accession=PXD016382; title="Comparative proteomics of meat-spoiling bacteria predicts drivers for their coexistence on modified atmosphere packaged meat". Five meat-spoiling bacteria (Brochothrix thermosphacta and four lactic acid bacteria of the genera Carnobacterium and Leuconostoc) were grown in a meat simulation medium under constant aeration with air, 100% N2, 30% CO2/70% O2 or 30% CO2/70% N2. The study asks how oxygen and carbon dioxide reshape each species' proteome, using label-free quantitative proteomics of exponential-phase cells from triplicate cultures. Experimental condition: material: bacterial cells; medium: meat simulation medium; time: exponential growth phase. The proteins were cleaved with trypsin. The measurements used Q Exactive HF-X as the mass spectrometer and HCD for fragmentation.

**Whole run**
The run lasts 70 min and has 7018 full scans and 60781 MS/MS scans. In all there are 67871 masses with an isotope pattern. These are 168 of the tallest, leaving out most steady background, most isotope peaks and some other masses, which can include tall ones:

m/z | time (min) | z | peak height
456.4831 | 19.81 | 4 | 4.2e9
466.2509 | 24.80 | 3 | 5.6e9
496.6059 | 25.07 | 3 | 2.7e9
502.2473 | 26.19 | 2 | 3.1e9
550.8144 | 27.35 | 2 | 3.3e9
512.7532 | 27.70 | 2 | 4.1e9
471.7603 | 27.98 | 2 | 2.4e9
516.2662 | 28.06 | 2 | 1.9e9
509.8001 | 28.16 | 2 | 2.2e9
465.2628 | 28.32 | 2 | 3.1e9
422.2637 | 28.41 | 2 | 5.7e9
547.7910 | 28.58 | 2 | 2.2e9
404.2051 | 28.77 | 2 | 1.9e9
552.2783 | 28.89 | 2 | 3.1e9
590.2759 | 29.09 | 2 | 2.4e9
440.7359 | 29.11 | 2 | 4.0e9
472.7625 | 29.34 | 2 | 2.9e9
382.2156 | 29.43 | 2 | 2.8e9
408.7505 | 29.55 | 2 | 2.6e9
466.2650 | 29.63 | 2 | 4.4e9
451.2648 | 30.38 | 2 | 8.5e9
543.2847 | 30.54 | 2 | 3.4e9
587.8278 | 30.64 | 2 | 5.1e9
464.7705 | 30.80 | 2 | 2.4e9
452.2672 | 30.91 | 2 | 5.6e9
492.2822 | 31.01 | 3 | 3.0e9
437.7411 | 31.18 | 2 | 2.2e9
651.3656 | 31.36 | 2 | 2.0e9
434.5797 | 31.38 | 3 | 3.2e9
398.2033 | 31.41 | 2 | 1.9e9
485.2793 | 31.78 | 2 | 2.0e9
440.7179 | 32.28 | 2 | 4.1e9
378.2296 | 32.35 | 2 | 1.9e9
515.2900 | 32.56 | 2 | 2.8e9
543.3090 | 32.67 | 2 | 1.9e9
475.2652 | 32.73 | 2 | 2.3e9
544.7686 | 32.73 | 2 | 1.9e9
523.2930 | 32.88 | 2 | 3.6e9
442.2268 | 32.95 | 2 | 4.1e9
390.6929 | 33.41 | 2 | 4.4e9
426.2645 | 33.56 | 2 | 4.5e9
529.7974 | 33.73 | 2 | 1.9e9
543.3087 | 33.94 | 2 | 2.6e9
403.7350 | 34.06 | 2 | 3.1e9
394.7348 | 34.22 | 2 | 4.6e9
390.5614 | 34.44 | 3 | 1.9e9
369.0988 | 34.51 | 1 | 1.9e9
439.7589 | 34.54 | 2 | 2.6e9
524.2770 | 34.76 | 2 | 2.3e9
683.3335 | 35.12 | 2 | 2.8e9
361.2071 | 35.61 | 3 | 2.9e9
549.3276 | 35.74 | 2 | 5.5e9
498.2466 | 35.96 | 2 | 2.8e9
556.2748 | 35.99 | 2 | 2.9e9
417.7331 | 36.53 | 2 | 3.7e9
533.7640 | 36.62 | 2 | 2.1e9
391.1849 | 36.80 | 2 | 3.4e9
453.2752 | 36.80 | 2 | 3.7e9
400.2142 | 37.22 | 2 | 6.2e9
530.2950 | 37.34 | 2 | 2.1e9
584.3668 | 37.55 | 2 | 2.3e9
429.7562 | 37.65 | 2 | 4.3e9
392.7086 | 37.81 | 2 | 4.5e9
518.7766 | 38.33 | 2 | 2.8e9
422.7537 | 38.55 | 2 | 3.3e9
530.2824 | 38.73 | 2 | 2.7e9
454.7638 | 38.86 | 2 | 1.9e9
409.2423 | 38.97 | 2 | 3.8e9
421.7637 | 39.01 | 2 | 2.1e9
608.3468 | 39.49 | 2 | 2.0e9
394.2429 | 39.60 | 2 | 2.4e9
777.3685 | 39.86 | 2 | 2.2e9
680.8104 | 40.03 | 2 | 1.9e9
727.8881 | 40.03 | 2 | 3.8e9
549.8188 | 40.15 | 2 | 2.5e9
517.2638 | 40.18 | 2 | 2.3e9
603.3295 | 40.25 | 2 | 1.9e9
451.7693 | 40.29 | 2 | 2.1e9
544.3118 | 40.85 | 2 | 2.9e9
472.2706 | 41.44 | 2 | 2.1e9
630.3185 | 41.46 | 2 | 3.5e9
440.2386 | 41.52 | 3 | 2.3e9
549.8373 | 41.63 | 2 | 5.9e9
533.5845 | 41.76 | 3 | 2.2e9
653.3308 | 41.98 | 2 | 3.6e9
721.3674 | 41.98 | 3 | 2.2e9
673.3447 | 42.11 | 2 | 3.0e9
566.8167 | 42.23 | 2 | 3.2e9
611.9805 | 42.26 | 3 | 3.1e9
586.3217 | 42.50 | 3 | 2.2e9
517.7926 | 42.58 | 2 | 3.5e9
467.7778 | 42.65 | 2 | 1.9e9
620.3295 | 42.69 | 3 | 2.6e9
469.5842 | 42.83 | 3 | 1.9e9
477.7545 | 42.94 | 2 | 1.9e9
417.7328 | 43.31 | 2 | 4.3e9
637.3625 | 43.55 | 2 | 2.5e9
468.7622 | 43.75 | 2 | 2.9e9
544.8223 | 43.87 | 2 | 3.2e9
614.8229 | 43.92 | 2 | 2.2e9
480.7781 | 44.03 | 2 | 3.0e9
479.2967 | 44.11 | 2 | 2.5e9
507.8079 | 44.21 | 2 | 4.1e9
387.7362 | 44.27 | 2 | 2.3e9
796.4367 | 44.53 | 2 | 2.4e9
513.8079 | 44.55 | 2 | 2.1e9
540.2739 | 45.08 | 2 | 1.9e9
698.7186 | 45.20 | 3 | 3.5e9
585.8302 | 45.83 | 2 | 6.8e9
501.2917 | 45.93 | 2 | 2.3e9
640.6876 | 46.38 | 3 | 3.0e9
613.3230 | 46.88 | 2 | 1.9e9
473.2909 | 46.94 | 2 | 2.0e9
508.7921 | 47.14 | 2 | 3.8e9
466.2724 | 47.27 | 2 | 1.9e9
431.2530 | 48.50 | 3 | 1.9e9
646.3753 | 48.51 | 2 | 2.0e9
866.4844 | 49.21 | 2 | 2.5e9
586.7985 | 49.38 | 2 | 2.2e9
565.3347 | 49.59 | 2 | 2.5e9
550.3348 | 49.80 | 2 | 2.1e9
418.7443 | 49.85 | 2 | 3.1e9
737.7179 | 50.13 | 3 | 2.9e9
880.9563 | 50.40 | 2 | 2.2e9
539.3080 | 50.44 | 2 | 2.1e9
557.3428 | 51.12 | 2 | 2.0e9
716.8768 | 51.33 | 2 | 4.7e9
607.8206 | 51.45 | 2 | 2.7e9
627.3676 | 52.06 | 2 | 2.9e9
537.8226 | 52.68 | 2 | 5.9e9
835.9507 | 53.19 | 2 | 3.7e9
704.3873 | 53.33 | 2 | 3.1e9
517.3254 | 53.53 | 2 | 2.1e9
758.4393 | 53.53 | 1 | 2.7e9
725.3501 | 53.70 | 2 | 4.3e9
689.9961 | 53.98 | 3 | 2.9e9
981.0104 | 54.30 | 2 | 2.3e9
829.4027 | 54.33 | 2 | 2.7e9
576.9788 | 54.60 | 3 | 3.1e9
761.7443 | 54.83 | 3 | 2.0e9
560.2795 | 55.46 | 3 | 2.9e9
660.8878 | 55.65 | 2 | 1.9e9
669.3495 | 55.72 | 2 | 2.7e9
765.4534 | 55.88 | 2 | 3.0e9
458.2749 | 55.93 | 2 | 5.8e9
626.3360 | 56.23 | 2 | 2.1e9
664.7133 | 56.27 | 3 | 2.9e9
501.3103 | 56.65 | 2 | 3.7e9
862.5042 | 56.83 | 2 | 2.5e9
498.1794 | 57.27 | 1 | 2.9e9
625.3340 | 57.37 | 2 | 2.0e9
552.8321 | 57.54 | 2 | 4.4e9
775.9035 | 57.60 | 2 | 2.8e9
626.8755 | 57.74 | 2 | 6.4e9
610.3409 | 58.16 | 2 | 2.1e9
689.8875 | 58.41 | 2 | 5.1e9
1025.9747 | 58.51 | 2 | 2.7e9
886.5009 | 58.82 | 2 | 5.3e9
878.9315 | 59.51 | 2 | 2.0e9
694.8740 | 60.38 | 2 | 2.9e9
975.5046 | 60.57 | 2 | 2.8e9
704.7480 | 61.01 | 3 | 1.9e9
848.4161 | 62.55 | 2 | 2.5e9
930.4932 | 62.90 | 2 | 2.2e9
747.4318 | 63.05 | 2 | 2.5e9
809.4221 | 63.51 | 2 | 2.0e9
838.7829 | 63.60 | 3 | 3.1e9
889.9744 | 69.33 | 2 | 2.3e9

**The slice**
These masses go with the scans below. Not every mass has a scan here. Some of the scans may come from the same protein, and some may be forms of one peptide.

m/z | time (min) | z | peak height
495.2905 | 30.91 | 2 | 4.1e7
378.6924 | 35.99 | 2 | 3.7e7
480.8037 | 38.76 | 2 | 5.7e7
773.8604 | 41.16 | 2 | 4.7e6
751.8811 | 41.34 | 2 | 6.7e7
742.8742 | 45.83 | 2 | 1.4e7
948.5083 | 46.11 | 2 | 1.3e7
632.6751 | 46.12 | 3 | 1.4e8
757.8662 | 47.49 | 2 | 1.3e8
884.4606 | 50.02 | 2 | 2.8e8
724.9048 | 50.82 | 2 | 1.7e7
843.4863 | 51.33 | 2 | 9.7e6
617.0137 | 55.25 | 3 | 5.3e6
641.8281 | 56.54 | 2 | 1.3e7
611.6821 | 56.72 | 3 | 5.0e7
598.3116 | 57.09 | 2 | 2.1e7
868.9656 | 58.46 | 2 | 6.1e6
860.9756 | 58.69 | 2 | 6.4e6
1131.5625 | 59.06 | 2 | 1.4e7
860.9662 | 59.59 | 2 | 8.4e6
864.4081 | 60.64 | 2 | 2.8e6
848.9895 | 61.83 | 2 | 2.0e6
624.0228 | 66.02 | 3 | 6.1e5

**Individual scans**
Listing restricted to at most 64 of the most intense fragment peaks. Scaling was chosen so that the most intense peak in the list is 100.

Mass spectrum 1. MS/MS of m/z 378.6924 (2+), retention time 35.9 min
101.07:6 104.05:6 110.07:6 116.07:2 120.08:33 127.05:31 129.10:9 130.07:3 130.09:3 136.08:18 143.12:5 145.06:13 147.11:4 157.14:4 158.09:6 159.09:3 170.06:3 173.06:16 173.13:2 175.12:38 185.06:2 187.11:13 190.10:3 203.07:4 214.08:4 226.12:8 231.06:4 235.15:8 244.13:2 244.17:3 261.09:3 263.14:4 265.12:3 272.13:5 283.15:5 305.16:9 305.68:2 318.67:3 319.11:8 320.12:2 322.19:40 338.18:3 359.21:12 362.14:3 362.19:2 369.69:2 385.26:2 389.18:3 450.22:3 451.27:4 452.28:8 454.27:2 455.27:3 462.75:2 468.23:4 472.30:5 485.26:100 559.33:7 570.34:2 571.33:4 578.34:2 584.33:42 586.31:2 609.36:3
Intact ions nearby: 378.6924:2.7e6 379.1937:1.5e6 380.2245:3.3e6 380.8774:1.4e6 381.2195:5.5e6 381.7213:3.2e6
First choice: no confident match

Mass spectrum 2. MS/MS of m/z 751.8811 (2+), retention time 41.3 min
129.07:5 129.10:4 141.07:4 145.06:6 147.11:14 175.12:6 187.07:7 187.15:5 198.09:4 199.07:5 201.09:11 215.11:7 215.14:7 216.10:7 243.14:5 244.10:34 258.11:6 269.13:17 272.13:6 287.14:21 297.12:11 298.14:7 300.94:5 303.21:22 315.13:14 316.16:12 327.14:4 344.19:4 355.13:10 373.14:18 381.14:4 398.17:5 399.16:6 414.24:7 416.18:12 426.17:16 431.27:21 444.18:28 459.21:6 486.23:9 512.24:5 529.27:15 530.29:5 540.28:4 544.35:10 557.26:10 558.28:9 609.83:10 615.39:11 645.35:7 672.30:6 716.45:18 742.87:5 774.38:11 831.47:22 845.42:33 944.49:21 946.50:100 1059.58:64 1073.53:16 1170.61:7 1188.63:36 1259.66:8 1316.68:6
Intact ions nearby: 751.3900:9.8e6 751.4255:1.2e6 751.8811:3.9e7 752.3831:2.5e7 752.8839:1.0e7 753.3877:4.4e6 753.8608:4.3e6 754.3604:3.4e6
First choice: AN(+0.98)GAEIDDTAIQGVK
Assignment confidence: 0.95
Protein: PTS mannose/fructose/sorbose transporter family subunit IID (KII88_09050, A0AB35G1J2)
Fragment ions: 129.07 = GA internal | 129.10 = y1-H2O | 147.11 = y1 | 187.07 = b2 | 201.09 = AE internal | 215.14 = EI-CO internal | 216.10 = a3 | 243.14 = EI internal | 244.10 = b3 | 258.11 = GAE internal | 287.14 = a4 | 297.12 = b4-H2O | 303.21 = y3 | 315.13 = b4 | 373.14 = N(+0.98)GAE internal | 414.24 = y4-NH3 | 416.18 = a5 | 426.17 = b5-H2O | 431.27 = y4 | 444.18 = b5 | 529.27 = a6 | 544.35 = y5 | 557.26 = b6 | 615.39 = y6 | 672.30 = b7 | 716.45 = y7 | 742.87 = p-H2O²⁺ | 831.47 = y8 | 946.50 = y9 | 1059.58 = y10 | 1170.61 = y11-H2O | 1188.63 = y11 | 1259.66 = y12 | 1316.68 = y13

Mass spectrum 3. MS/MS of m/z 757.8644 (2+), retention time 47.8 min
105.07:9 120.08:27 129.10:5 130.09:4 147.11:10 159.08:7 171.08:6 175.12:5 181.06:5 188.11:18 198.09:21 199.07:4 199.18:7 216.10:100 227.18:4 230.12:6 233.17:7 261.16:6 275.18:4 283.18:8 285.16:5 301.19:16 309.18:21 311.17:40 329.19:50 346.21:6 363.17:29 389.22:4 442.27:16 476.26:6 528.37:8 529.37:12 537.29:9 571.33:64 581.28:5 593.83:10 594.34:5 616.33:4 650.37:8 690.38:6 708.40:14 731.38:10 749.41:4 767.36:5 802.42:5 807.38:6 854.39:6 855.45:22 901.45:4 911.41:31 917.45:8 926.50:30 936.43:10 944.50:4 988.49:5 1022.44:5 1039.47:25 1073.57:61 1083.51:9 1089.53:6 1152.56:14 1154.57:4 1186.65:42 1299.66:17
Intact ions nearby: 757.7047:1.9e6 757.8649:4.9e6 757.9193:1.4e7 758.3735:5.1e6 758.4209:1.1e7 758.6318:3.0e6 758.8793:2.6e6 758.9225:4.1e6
First choice: SQFLQGSWNYER
Assignment confidence: 0.99
Protein: PTS mannose/fructose/sorbose transporter family subunit IID (KII88_09050, A0AB35G1J2)
Fragment ions: 120.08 = immonium F | 175.12 = y1 | 188.11 = a2 | 198.09 = b2-H2O | 199.07 = b2-NH3 | 216.10 = b2 | 363.17 = b3 | 389.22 = QFL internal | 476.26 = b4 | 581.28 = y4 | 767.36 = y5 | 854.39 = y6 | 911.41 = y7 | 1022.44 = y8-NH3 | 1039.47 = y8 | 1152.56 = y9
Apparently also in the isolation window: NTIIFAFHPQAQK, charge 2, m/z 757.92; its peaks: 147.11 = y1 | 275.18 = y2 | 329.19 = b3 | 346.21 = y3 | 442.27 = b4 | 571.33 = y5 | 855.45 = y7 | 926.50 = y8 | 1073.57 = y9 | 1186.65 = y10

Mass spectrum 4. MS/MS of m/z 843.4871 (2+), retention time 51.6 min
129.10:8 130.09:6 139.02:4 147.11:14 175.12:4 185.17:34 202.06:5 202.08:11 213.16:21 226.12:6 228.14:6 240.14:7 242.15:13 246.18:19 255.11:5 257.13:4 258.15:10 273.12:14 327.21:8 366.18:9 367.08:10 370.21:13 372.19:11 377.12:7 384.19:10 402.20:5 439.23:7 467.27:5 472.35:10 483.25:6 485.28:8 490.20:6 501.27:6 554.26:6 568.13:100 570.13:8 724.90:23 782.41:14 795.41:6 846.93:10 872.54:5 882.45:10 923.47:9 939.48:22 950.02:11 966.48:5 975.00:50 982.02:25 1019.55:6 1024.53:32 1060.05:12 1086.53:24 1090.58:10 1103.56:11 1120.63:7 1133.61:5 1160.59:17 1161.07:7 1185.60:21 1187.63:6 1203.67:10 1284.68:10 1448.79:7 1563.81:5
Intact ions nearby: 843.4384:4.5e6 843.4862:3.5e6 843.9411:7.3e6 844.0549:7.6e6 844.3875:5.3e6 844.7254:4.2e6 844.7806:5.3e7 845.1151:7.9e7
First choice: LQQILADQASGLSLTK
Assignment confidence: 0.90
Protein: PTS mannose/fructose/sorbose transporter family subunit IID (KII88_09050, A0AB35G1J2)
Fragment ions: 129.10 = y1-H2O | 130.09 = y1-NH3 | 147.11 = y1 | 242.15 = b2 | 370.21 = b3 | 501.27 = y10-H2O²⁺ | 1019.55 = y10 | 1090.58 = y11 | 1203.67 = y12
Apparently also in the isolation window: GSVSAVVYQQLDYTR, charge 2, m/z 843.44; its peaks: 175.12 = y1 | 402.20 = b5 | 554.26 = y4 | 795.41 = y6 | 923.47 = y7 | 1086.53 = y8 | 1185.60 = y9 | 1284.68 = y10

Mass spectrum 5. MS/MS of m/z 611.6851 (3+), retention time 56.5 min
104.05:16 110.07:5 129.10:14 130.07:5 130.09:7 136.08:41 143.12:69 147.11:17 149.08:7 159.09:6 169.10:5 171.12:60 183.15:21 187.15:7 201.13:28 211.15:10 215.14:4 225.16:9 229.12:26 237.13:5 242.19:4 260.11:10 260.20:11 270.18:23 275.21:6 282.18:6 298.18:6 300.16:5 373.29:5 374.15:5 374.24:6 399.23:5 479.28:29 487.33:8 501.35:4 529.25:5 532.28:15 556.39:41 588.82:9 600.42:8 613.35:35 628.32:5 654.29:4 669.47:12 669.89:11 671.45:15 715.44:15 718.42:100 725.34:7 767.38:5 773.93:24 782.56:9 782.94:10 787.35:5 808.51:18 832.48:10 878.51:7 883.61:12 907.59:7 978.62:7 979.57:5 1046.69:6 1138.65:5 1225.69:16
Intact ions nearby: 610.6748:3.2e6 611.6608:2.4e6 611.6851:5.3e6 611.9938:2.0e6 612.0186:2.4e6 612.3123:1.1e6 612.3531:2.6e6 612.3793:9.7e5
First choice: MQNVGWAYTLIPAIKK
Assignment confidence: 0.99
Protein: PTS mannose/fructose/sorbose transporter family subunit IID (KII88_09050, A0AB35G1J2)
Fragment ions: 104.05 = immonium M | 129.10 = y1-H2O | 130.09 = y1-NH3 | 136.08 = immonium Y | 147.11 = y1 | 159.09 = immonium W | 260.11 = b2 | 270.18 = y5-NH3²⁺ | 275.21 = y2 | 282.18 = IPA internal | 374.15 = b3 | 556.39 = y5 | 669.47 = y6 | 782.56 = y7 | 883.61 = y8

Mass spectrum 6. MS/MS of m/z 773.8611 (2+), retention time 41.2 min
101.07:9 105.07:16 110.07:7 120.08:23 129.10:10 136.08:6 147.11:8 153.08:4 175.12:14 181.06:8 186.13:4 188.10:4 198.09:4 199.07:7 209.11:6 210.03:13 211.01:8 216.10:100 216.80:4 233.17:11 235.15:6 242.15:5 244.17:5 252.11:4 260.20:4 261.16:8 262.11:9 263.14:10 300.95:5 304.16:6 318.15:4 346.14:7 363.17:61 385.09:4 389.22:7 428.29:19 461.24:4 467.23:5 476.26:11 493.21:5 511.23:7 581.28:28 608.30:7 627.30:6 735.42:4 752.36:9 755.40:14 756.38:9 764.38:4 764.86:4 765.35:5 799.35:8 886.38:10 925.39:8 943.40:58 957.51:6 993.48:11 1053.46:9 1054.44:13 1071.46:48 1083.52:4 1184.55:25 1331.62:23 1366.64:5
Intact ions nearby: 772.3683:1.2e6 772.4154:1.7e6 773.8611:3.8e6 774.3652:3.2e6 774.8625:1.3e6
Relative to scan 3, this peptide measures about 31.99 Da heavier. Shared peaks include that scan's b2, b3, b4, y1 and y4. Moved by the same mass: scan 3's y5 to 799.35, y6 to 886.38, y7 to 943.40, y8 to 1071.46, y9 to 1184.55.
First choice: SQFLQGSW(+31.99)NYER
Assignment confidence: 0.90
Protein: PTS mannose/fructose/sorbose transporter family subunit IID (KII88_09050, A0AB35G1J2)
Fragment ions: 101.07 = immonium Q | 120.08 = immonium F | 136.08 = immonium Y | 175.12 = y1 | 188.10 = a2 | 198.09 = b2-H2O | 199.07 = b2-NH3 | 216.10 = b2 | 233.17 = FL-CO internal | 242.15 = LQ internal | 261.16 = FL internal | 304.16 = y2 | 346.14 = b3-NH3 | 363.17 = b3 | 389.22 = QFL internal | 467.23 = y3 | 476.26 = b4 | 581.28 = y4 | 799.35 = y5 | 886.38 = y6 | 925.39 = y7-H2O | 943.40 = y7 | 1053.46 = y8-H2O | 1054.44 = y8-NH3 | 1071.46 = y8 | 1184.55 = y9 | 1331.62 = y10

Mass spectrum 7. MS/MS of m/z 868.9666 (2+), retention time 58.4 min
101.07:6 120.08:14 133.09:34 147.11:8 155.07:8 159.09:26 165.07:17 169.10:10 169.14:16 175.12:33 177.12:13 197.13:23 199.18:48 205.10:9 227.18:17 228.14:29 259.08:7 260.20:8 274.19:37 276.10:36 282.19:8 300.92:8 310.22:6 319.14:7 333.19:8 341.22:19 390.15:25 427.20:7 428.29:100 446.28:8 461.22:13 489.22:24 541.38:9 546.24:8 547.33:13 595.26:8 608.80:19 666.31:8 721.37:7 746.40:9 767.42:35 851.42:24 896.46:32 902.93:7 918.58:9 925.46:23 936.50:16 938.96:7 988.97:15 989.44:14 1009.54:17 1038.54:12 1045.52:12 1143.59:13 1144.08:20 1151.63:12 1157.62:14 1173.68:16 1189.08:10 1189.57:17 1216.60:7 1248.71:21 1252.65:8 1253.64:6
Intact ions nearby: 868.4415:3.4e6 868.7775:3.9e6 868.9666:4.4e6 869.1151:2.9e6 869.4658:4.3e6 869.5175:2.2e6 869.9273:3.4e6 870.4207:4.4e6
First choice: M(+15.99)QNVGW(+15.99)AYTLIPAIK
Assignment confidence: 0.75
Protein: PTS mannose/fructose/sorbose transporter family subunit IID (KII88_09050, A0AB35G1J2), if the peptide is right
Fragment ions: 101.07 = immonium Q | 147.11 = y1 | 159.09 = immonium W | 259.08 = b2-NH3 | 260.20 = y2 | 276.10 = b2 | 282.19 = IPA internal | 390.15 = b3 | 428.29 = y4 | 461.22 = a4 | 489.22 = b4 | 541.38 = y5 | 546.24 = b5 | 918.58 = y8 | 1173.68 = y10-H2O | 1248.71 = y11

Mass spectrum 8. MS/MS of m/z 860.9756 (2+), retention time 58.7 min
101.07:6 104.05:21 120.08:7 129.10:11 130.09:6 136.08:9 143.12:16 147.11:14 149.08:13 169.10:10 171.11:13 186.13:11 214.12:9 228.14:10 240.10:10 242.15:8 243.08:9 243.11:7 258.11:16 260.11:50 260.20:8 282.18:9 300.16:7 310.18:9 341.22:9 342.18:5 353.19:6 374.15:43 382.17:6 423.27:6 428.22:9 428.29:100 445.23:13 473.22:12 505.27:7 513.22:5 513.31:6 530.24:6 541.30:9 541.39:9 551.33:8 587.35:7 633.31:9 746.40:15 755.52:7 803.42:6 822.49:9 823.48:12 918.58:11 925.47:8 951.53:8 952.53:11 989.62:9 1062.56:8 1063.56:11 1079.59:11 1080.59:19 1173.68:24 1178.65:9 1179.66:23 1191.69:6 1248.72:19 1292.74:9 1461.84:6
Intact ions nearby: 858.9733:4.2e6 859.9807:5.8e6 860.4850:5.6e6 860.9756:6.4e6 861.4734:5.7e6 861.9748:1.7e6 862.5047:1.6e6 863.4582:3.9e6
First choice: MQNVGW(+15.99)AYTLIPAIK
Assignment confidence: 0.40
Protein: PTS mannose/fructose/sorbose transporter family subunit IID (KII88_09050, A0AB35G1J2), if the peptide is right
Fragment ions: 101.07 = immonium Q | 104.05 = immonium M | 129.10 = y1-H2O | 130.09 = y1-NH3 | 136.08 = immonium Y | 147.11 = y1 | 169.10 = PA internal | 186.13 = NV-CO internal | 214.12 = NV internal | 243.08 = b2-NH3 | 243.11 = QN internal | 260.11 = b2 | 260.20 = y2 | 282.18 = IPA internal | 342.18 = QNV internal | 374.15 = b3 | 428.29 = y4 | 445.23 = a4 | 473.22 = b4 | 513.22 = b5-NH3 | 530.24 = b5 | 587.35 = y10-H2O²⁺ | 755.52 = y7 | 918.58 = y8 | 989.62 = y9 | 1173.68 = y10-H2O | 1191.69 = y10 | 1248.72 = y11 | 1461.84 = y13

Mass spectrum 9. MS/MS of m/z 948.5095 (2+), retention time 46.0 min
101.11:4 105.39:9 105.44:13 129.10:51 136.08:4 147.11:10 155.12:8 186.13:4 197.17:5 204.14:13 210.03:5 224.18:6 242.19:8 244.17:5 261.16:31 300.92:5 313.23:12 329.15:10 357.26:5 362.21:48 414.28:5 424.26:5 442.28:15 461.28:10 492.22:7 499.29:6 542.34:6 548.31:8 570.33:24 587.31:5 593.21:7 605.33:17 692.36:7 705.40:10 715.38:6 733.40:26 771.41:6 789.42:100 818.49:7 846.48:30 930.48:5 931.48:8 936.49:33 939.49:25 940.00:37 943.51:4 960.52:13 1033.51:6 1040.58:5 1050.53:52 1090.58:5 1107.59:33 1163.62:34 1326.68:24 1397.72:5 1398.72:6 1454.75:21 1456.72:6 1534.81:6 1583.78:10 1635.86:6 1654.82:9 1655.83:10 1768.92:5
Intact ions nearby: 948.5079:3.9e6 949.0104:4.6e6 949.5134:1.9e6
First choice: KLAEGAYINFPSGSVTGGK
Assignment confidence: 0.99
Protein: PTS mannose/fructose/sorbose transporter family subunit IID (KII88_09050, A0AB35G1J2)
Fragment ions: 101.11 = a1 | 129.10 = y1-H2O | 136.08 = immonium Y | 147.11 = y1 | 186.13 = y2-H2O | 204.14 = y2 | 224.18 = b2-H2O | 242.19 = b2 | 261.16 = y3 | 313.23 = b3 | 329.15 = AEGA internal | 362.21 = y4 | 414.28 = a4 | 424.26 = b4-H2O | 442.28 = b4 | 461.28 = y5 | 499.29 = b5 | 548.31 = y6 | 570.33 = b6 | 692.36 = y8 | 705.40 = a7 | 715.38 = b7-H2O | 733.40 = b7 | 771.41 = y9-H2O | 789.42 = y9 | 818.49 = a8 | 846.48 = b8 | 936.49 = y10 | 940.00 = p-NH3²⁺ | 943.51 = b9-NH3 | 960.52 = b9 | 1033.51 = y11-NH3 | 1050.53 = y11 | 1107.59 = b10 | 1163.62 = y12 | 1326.68 = y13 | 1397.72 = y14 | 1398.72 = y14 iso1 | 1454.75 = y15 | 1534.81 = b15 | 1583.78 = y16 | 1635.86 = b16 | 1654.82 = y17 | 1655.83 = y17 iso1

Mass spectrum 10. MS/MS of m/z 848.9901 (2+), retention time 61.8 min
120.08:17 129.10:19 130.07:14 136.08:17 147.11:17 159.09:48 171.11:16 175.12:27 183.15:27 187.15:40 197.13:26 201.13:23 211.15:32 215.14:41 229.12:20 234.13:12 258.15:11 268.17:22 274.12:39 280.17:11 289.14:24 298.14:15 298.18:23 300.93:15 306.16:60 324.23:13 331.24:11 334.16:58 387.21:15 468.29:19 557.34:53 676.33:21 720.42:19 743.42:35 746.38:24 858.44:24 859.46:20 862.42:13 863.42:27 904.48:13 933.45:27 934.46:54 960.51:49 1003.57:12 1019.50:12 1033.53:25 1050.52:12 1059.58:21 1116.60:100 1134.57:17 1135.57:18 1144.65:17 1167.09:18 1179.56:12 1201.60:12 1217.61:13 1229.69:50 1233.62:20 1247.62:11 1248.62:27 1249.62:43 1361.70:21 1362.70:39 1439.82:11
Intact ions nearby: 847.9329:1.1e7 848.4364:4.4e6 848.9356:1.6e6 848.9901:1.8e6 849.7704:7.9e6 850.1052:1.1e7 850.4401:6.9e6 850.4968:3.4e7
First choice: VASPIIGVTLALEEER
Assignment confidence: 0.99
Protein: PTS mannose/fructose/sorbose transporter family subunit IID (KII88_09050, A0AB35G1J2)
Fragment ions: 171.11 = b2 | 175.12 = y1 | 258.15 = b3 | 280.17 = SPI-H2O internal | 298.18 = SPI internal | 324.23 = PII internal | 468.29 = b5 | 720.42 = y13²⁺ | 746.38 = y6 | 859.46 = y7 | 960.51 = y8 | 1059.58 = y9 | 1116.60 = y10 | 1229.69 = y11 | 1439.82 = y13

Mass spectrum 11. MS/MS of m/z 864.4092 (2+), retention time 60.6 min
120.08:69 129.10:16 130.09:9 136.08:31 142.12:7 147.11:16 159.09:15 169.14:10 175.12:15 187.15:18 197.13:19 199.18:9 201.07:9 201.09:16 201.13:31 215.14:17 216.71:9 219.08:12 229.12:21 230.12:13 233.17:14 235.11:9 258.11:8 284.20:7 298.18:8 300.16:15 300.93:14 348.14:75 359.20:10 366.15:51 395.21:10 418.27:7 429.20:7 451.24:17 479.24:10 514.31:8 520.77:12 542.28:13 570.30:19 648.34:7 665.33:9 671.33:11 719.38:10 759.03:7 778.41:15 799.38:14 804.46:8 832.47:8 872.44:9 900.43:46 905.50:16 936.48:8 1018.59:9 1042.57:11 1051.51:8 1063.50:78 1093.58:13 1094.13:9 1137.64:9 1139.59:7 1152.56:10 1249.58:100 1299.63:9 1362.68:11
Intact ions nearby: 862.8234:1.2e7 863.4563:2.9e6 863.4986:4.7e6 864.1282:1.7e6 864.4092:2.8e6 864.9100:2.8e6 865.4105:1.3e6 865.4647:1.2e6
First choice: MSFIWYTQEFGYR
Assignment confidence: 0.99
Protein: PTS mannose/fructose/sorbose transporter family subunit IID (KII88_09050, A0AB35G1J2)
Fragment ions: 120.08 = immonium F | 136.08 = immonium Y | 159.09 = immonium W | 175.12 = y1 | 201.07 = b2-H2O | 219.08 = b2 | 230.12 = TQ internal | 235.11 = SF internal | 258.11 = QE internal | 348.14 = b3-H2O | 366.15 = b3 | 395.21 = y3 | 451.24 = a4 | 479.24 = b4 | 542.28 = y4 | 665.33 = b5 | 671.33 = y5 | 799.38 = y6 | 900.43 = y7 | 1063.50 = y8 | 1249.58 = y9

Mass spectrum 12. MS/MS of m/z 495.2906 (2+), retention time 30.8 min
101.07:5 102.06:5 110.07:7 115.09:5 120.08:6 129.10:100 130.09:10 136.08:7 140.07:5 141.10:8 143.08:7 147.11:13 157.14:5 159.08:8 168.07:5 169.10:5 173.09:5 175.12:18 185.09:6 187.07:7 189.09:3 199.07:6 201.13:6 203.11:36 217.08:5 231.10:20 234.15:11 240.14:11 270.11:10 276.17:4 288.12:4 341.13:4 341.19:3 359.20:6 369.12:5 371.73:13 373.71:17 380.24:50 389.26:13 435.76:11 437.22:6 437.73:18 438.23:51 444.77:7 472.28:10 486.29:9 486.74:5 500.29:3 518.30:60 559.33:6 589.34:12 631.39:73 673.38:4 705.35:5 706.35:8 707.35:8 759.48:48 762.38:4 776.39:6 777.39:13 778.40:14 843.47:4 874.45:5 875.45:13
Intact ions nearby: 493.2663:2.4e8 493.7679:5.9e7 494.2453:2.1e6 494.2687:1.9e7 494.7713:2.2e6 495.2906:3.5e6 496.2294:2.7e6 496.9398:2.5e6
First choice: TEKIELTR
Assignment confidence: 0.99
Protein: PTS mannose/fructose/sorbose transporter family subunit IID (KII88_09050, A0AB35G1J2)
Fragment ions: 102.06 = immonium E | 175.12 = y1 | 203.11 = a2 | 231.10 = b2 | 276.17 = y2 | 341.19 = b3-H2O | 359.20 = b3 | 371.73 = y6-NH3²⁺ | 380.24 = y6²⁺ | 389.26 = y3 | 435.76 = y7-H2O²⁺ | 444.77 = y7²⁺ | 472.28 = b4 | 486.29 = p-H2O²⁺ | 500.29 = y4-H2O | 518.30 = y4 | 631.39 = y5 | 759.48 = y6

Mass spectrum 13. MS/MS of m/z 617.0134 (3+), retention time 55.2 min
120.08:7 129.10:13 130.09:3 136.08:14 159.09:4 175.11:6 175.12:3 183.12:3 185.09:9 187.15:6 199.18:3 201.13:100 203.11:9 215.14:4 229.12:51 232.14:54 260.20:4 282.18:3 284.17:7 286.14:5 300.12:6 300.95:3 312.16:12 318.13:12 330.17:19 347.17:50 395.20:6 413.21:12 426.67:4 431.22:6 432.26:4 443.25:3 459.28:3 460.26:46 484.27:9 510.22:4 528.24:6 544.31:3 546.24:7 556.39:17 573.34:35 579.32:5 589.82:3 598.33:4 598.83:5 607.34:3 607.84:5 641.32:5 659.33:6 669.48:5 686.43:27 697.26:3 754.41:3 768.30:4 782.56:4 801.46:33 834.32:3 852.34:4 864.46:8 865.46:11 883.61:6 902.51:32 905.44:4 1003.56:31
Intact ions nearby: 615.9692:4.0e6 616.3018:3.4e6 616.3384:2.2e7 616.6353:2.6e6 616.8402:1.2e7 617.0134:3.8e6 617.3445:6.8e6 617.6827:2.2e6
Compared with scan 5, this peptide measures about 15.98 Da heavier. Recurring here: that scan's y5, y6, y7 and y8.
First choice: M(+15.99)QNVGWAYTLIPAIKK
Assignment confidence: 0.90
Protein: PTS mannose/fructose/sorbose transporter family subunit IID (KII88_09050, A0AB35G1J2)
Fragment ions: 129.10 = y1-H2O | 130.09 = y1-NH3 | 136.08 = immonium Y | 159.09 = immonium W | 528.24 = b5-H2O | 546.24 = b5 | 556.39 = y5 | 669.48 = y6 | 782.56 = y7 | 883.61 = y8
Apparently also in the isolation window: DLTTDLLINGR, charge 2, m/z 615.85; its peaks: 175.12 = y1 | 229.12 = b2 | 232.14 = y2 | 330.17 = b3 | 431.22 = b4 | 459.28 = y4 | 659.33 = b6

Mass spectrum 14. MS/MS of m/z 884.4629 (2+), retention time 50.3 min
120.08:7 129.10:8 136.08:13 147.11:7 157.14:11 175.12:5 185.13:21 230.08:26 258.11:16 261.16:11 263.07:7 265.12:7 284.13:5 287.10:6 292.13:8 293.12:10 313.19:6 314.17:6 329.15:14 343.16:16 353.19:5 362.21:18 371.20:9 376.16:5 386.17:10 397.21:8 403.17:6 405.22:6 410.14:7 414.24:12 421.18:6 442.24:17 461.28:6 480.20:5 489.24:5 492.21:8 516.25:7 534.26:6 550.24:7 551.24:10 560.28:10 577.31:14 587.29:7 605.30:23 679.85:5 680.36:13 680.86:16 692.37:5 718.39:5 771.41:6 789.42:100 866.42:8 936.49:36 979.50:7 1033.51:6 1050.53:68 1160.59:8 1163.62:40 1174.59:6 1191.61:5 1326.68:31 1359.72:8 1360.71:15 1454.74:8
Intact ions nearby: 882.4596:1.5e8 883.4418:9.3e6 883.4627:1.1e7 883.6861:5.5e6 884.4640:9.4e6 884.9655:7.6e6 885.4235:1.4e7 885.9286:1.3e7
Relative to scan 9, the neutral mass is about 128.09 Da lighter. The peaks in common include that scan's y5, y8, y9, y10, y11, y12, y13 and y15. Moved by the same mass: that scan's b3 to 185.13 (b2 here), b4 to 314.17 (b3 here), b5 to 371.20 (b4 here), b6 to 442.24 (b5 here), b7 to 605.30 (b6 here).
First choice: LAEGAYINFPSGSVTGGK
Assignment confidence: 0.99
Protein: PTS mannose/fructose/sorbose transporter family subunit IID (KII88_09050, A0AB35G1J2)
Fragment ions: 120.08 = immonium F | 129.10 = y1-H2O | 136.08 = immonium Y | 147.11 = y1 | 157.14 = a2 | 185.13 = b2 | 258.11 = AEG internal | 261.16 = y3 | 292.13 = GAY internal | 314.17 = b3 | 329.15 = AEGA internal | 353.19 = b4-H2O | 362.21 = y4 | 371.20 = b4 | 405.22 = GAYI internal | 414.24 = a5 | 421.18 = EGAY internal | 442.24 = b5 | 461.28 = y5 | 577.31 = a6 | 587.29 = b6-H2O | 605.30 = b6 | 692.37 = y8 | 718.39 = b7 | 771.41 = y9-H2O | 789.42 = y9 | 936.49 = y10 | 979.50 = b9 | 1033.51 = y11-NH3 | 1050.53 = y11 | 1163.62 = y12 | 1326.68 = y13 | 1454.74 = y15

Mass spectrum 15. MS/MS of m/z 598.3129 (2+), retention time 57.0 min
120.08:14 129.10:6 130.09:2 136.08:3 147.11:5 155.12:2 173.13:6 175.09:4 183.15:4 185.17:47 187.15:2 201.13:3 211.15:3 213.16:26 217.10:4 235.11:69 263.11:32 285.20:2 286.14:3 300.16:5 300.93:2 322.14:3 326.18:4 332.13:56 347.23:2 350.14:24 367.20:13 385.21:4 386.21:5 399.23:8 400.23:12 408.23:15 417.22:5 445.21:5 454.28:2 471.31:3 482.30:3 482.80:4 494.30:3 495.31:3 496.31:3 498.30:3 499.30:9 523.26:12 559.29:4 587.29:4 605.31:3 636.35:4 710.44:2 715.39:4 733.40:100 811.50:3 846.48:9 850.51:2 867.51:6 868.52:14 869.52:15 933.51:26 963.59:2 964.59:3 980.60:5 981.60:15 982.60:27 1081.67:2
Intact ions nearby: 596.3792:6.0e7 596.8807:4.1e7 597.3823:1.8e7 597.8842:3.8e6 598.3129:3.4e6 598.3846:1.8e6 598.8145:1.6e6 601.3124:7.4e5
First choice: DFSLPIDGGFK
Assignment confidence: 0.99
Protein: Integral membrane protein (KII88_06355, A0AB35FZS4)
Fragment ions: 120.08 = immonium F | 129.10 = y1-H2O | 130.09 = y1-NH3 | 147.11 = y1 | 173.13 = SL-CO internal | 183.15 = LP-CO internal | 201.13 = SL internal | 211.15 = LP internal | 235.11 = a2 | 263.11 = b2 | 286.14 = IDG internal | 322.14 = a3 | 326.18 = PID internal | 332.13 = b3-H2O | 350.14 = b3 | 367.20 = y7²⁺ | 408.23 = y4 | 445.21 = b4-H2O | 523.26 = y5 | 587.29 = PIDGGF internal | 636.35 = y6 | 715.39 = y7-H2O | 733.40 = y7 | 846.48 = y8 | 933.51 = y9

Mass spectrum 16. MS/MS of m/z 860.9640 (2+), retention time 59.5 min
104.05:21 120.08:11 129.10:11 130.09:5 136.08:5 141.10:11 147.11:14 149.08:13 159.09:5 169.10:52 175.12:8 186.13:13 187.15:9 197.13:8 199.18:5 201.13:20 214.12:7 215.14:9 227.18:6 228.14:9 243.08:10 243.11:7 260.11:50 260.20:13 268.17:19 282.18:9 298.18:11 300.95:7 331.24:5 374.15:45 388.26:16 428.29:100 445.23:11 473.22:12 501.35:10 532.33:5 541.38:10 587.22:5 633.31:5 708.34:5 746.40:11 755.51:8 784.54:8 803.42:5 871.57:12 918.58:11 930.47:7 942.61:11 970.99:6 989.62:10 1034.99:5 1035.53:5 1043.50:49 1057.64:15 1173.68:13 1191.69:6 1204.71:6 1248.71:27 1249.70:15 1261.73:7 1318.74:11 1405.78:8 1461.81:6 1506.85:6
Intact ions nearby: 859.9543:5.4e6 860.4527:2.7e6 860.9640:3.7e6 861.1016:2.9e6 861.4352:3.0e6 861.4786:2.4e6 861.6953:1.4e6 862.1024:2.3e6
Relative to scan 13, this peptide measures about 128.10 Da lighter. Moved by the same mass: that scan's y5 to 428.29 (y4 here), y6 to 541.38 (y5 here), y8 to 755.51 (y7 here).
First choice: MQNVGW(+15.99)AYTLIPAIK
Assignment confidence: 0.75
Protein: PTS mannose/fructose/sorbose transporter family subunit IID (KII88_09050, A0AB35G1J2), if the peptide is right
Fragment ions: 104.05 = immonium M | 129.10 = y1-H2O | 130.09 = y1-NH3 | 136.08 = immonium Y | 141.10 = PA-CO internal | 147.11 = y1 | 159.09 = immonium W | 169.10 = PA internal | 186.13 = NV-CO internal | 187.15 = TL-CO internal | 197.13 = TL-H2O internal | 199.18 = LI-CO internal | 214.12 = NV internal | 215.14 = TL internal | 227.18 = LI internal | 243.08 = b2-NH3 | 243.11 = QN internal | 260.11 = b2 | 260.20 = y2 | 282.18 = IPA internal | 331.24 = y3 | 374.15 = b3 | 428.29 = y4 | 445.23 = a4 | 473.22 = b4 | 541.38 = y5 | 755.51 = y7 | 918.58 = y8 | 989.62 = y9 | 1173.68 = y10-H2O | 1191.69 = y10 | 1248.71 = y11

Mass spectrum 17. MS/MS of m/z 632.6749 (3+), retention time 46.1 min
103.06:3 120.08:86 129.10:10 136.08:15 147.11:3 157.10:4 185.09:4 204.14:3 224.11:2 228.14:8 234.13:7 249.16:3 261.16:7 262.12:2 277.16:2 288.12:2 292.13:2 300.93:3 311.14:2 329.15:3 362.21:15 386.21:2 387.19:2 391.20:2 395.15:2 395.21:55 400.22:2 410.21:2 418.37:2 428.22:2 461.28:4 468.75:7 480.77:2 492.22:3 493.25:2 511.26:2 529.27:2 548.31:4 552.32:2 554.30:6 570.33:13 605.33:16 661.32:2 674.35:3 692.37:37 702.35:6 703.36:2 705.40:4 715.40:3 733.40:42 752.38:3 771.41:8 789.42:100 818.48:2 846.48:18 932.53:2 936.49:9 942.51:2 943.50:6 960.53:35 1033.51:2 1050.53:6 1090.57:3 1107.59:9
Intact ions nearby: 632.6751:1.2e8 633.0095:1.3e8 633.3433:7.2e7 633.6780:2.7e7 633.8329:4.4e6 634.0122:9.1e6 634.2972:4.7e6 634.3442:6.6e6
Same neutral mass as scan 9, in a different charge state and at about the same time. Shared peaks include that scan's y3, y4, y5, y6, y8, y9, y10 and y11.
First choice: KLAEGAYINFPSGSVTGGK
Assignment confidence: 0.99
Protein: PTS mannose/fructose/sorbose transporter family subunit IID (KII88_09050, A0AB35G1J2)
Fragment ions: 120.08 = immonium F | 129.10 = y1-H2O | 136.08 = immonium Y | 147.11 = y1 | 157.10 = PS-CO internal | 185.09 = PS internal | 204.14 = y2 | 228.14 = IN internal | 234.13 = NF-CO internal | 261.16 = y3 | 262.12 = NF internal | 277.16 = b6-NH3²⁺ | 292.13 = GAY internal | 329.15 = AEGA internal | 362.21 = y4 | 386.21 = y9-H2O²⁺ | 391.20 = YIN internal | 395.21 = y9²⁺ | 428.22 = PSGSV internal | 461.28 = y5 | 468.75 = y10²⁺ | 480.77 = b9²⁺ | 548.31 = y6 | 552.32 = b6-H2O | 554.30 = b10²⁺ | 570.33 = b6 | 605.33 = y7 | 674.35 = y8-H2O | 692.37 = y8 | 733.40 = b7 | 771.41 = y9-H2O | 789.42 = y9 | 818.48 = a8 | 846.48 = b8 | 932.53 = a9 | 936.49 = y10 | 942.51 = b9-H2O | 943.50 = b9-NH3 | 960.53 = b9 | 1033.51 = y11-NH3 | 1050.53 = y11 | 1090.57 = b10-NH3 | 1107.59 = b10

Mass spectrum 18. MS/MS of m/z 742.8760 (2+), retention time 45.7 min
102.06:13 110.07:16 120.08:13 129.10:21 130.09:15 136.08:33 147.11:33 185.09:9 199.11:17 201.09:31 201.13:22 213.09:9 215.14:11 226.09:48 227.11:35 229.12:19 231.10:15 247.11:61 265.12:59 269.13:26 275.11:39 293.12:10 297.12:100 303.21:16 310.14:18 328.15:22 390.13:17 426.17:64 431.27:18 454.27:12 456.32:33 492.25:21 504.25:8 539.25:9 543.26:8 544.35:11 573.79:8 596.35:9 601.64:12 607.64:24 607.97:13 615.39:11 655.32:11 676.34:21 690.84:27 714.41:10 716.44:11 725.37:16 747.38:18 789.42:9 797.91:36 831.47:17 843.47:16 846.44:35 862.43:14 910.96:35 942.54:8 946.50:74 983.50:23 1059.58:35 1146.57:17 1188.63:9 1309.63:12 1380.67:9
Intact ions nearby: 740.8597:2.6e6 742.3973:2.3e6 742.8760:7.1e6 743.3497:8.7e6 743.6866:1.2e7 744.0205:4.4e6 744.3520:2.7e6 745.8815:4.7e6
Against scan 2, this peptide measures about 18.01 Da lighter. Shared peaks include that scan's y4, y5, y6, y7, y8, y9, y10 and y11. Shifted by that mass: that scan's b3 to 226.09, b4 to 297.12, b5 to 426.17, b6 to 539.25.
First choice: AN(-17.03)GAEIDDTAIQGVK
Assignment confidence: 0.70
Protein: PTS mannose/fructose/sorbose transporter family subunit IID (KII88_09050, A0AB35G1J2), if the peptide is right
Fragment ions: 102.06 = immonium E | 129.10 = y1-H2O | 130.09 = y1-NH3 | 147.11 = y1 | 226.09 = b3 | 269.13 = a4 | 297.12 = b4 | 303.21 = y3 | 426.17 = b5 | 431.27 = y4 | 539.25 = b6 | 544.35 = y5 | 615.39 = y6 | 716.44 = y7 | 831.47 = y8 | 946.50 = y9 | 1059.58 = y10 | 1188.63 = y11

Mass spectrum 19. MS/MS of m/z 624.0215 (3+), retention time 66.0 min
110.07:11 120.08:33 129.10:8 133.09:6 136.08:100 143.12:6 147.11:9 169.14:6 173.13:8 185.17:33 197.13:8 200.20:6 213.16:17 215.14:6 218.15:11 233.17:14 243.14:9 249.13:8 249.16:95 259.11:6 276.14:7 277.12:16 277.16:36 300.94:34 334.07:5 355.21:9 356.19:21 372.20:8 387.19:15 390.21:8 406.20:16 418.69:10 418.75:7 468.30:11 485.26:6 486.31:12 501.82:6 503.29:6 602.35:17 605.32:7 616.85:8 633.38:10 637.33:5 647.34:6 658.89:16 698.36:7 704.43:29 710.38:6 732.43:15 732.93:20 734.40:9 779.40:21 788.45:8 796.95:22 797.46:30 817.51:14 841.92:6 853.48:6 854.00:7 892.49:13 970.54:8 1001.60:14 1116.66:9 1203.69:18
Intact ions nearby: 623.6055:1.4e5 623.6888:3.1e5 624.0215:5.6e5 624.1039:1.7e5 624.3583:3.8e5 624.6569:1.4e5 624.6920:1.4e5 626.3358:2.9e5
First choice: no reliable match

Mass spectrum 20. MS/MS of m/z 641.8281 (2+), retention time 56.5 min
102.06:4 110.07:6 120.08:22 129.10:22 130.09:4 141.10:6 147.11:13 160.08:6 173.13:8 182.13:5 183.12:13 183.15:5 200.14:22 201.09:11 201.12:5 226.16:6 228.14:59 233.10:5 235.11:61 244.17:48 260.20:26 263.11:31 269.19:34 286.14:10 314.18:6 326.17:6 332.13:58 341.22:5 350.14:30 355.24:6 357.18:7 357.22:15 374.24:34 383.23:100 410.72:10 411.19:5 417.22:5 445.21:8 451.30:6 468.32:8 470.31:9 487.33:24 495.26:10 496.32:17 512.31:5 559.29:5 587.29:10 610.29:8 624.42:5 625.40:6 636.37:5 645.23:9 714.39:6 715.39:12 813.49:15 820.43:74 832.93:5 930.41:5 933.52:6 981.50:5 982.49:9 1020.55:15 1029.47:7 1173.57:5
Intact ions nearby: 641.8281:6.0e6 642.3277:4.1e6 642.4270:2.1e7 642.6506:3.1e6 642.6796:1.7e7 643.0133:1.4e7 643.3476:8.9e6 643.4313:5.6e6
Compared with scan 15, this peptide measures about 87.03 Da heavier. Shared peaks include scan 15's b2 and b3. Shifted by that mass, divided by the ion's charge: that scan's y4 to 495.26 (y5 here), y5 to 610.29 (y6 here), y7 to 820.43 (y8 here), y7²⁺ to 410.72 (y8²⁺ here), y8 to 933.52 (y9 here).
First choice: DFSLPIDGGFKS
Assignment confidence: 0.90
Protein: Integral membrane protein (KII88_06355, A0AB35FZS4)
Fragment ions: 120.08 = immonium F | 235.11 = a2 | 263.11 = b2 | 286.14 = IDG internal | 326.17 = PID internal | 332.13 = b3-H2O | 350.14 = b3 | 410.72 = y8²⁺ | 445.21 = b4-H2O | 495.26 = y5 | 587.29 = PIDGGF internal | 610.29 = y6 | 820.43 = y8 | 933.52 = y9 | 1020.55 = y10

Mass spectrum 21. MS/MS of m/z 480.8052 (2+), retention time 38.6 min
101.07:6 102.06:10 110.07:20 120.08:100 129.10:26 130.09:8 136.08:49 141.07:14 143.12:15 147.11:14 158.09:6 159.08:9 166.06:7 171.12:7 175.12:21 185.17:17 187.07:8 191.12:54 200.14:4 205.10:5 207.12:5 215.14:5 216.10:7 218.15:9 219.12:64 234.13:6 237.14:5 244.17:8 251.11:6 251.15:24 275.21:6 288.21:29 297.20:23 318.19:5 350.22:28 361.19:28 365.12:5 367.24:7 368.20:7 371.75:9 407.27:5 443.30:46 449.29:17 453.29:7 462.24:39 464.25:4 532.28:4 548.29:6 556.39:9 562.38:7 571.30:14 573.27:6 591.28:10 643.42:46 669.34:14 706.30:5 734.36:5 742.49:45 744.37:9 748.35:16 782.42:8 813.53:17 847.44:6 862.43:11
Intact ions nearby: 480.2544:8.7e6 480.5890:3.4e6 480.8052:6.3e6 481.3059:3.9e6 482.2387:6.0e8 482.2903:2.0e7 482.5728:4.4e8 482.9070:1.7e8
First choice: FAVSLPAKK
Assignment confidence: 0.99
Protein: PTS mannose/fructose/sorbose transporter family subunit IID (KII88_09050, A0AB35G1J2)
Fragment ions: 120.08 = immonium F | 129.10 = y1-H2O | 130.09 = y1-NH3 | 143.12 = AV-CO internal | 147.11 = y1 | 171.12 = AV internal | 191.12 = a2 | 200.14 = AK internal | 219.12 = b2 | 275.21 = y2 | 297.20 = PAK internal | 318.19 = b3 | 371.75 = y7²⁺ | 407.27 = y8²⁺ | 443.30 = y4 | 556.39 = y5 | 643.42 = y6 | 742.49 = y7 | 813.53 = y8
Apparently also in the isolation window: IHVVLGNDETGER, charge 3, m/z 480.25; its peaks: 175.12 = y1 | 251.15 = b2 | 350.22 = b3 | 361.19 = y3 | 449.29 = b4 | 462.24 = y4 | 562.38 = b5 | 591.28 = y5

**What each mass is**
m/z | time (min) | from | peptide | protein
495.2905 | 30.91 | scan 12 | TEKIELTR | PTS mannose/fructose/sorbose transporter family subunit IID (A0AB35G1J2)
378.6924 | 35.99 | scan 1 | no label | -
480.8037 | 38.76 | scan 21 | FAVSLPAKK | PTS mannose/fructose/sorbose transporter family subunit IID (A0AB35G1J2)
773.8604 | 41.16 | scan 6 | SQFLQGSW(+31.99)NYER | PTS mannose/fructose/sorbose transporter family subunit IID (A0AB35G1J2)
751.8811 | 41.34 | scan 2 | AN(+0.98)GAEIDDTAIQGVK | PTS mannose/fructose/sorbose transporter family subunit IID (A0AB35G1J2)
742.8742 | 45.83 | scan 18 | AN(-17.03)GAEIDDTAIQGVK (uncertain) | PTS mannose/fructose/sorbose transporter family subunit IID (A0AB35G1J2), if the peptide is right
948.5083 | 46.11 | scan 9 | KLAEGAYINFPSGSVTGGK | PTS mannose/fructose/sorbose transporter family subunit IID (A0AB35G1J2)
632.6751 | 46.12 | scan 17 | KLAEGAYINFPSGSVTGGK | PTS mannose/fructose/sorbose transporter family subunit IID (A0AB35G1J2)
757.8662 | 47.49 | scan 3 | SQFLQGSWNYER | PTS mannose/fructose/sorbose transporter family subunit IID (A0AB35G1J2)
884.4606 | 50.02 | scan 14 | LAEGAYINFPSGSVTGGK | PTS mannose/fructose/sorbose transporter family subunit IID (A0AB35G1J2)
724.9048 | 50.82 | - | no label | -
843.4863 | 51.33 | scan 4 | LQQILADQASGLSLTK | PTS mannose/fructose/sorbose transporter family subunit IID (A0AB35G1J2)
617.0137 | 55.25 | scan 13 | M(+15.99)QNVGWAYTLIPAIKK | PTS mannose/fructose/sorbose transporter family subunit IID (A0AB35G1J2)
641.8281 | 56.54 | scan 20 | DFSLPIDGGFKS | Integral membrane protein (A0AB35FZS4)
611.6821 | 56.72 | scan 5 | MQNVGWAYTLIPAIKK | PTS mannose/fructose/sorbose transporter family subunit IID (A0AB35G1J2)
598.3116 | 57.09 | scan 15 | DFSLPIDGGFK | Integral membrane protein (A0AB35FZS4)
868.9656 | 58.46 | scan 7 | M(+15.99)QNVGW(+15.99)AYTLIPAIK (uncertain) | PTS mannose/fructose/sorbose transporter family subunit IID (A0AB35G1J2), if the peptide is right
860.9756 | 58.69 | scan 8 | MQNVGW(+15.99)AYTLIPAIK (only a guess) | PTS mannose/fructose/sorbose transporter family subunit IID (A0AB35G1J2), if the peptide is right
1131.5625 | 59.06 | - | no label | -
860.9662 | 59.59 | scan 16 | MQNVGW(+15.99)AYTLIPAIK (uncertain) | PTS mannose/fructose/sorbose transporter family subunit IID (A0AB35G1J2), if the peptide is right
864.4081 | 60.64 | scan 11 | MSFIWYTQEFGYR | PTS mannose/fructose/sorbose transporter family subunit IID (A0AB35G1J2)
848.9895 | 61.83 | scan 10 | VASPIIGVTLALEEER | PTS mannose/fructose/sorbose transporter family subunit IID (A0AB35G1J2)
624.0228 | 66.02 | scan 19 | no label | -

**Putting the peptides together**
- Scans 2, 3, 4, 5, 6, 9, 10, 11, 12, 13, 14, 17 and 21: 10 peptides of PTS mannose/fructose/sorbose transporter family subunit IID (KII88_09050, A0AB35G1J2). These scans cover residues 2-9, 19-46, 71-101, 152-164 and 205-247 of its 303 residues. Scans 7, 8, 16 and 18 may belong here too.
- Scans 15 and 20: 2 peptides of Integral membrane protein (KII88_06355, A0AB35FZS4). These scans cover residues 134-145 of its 145 residues.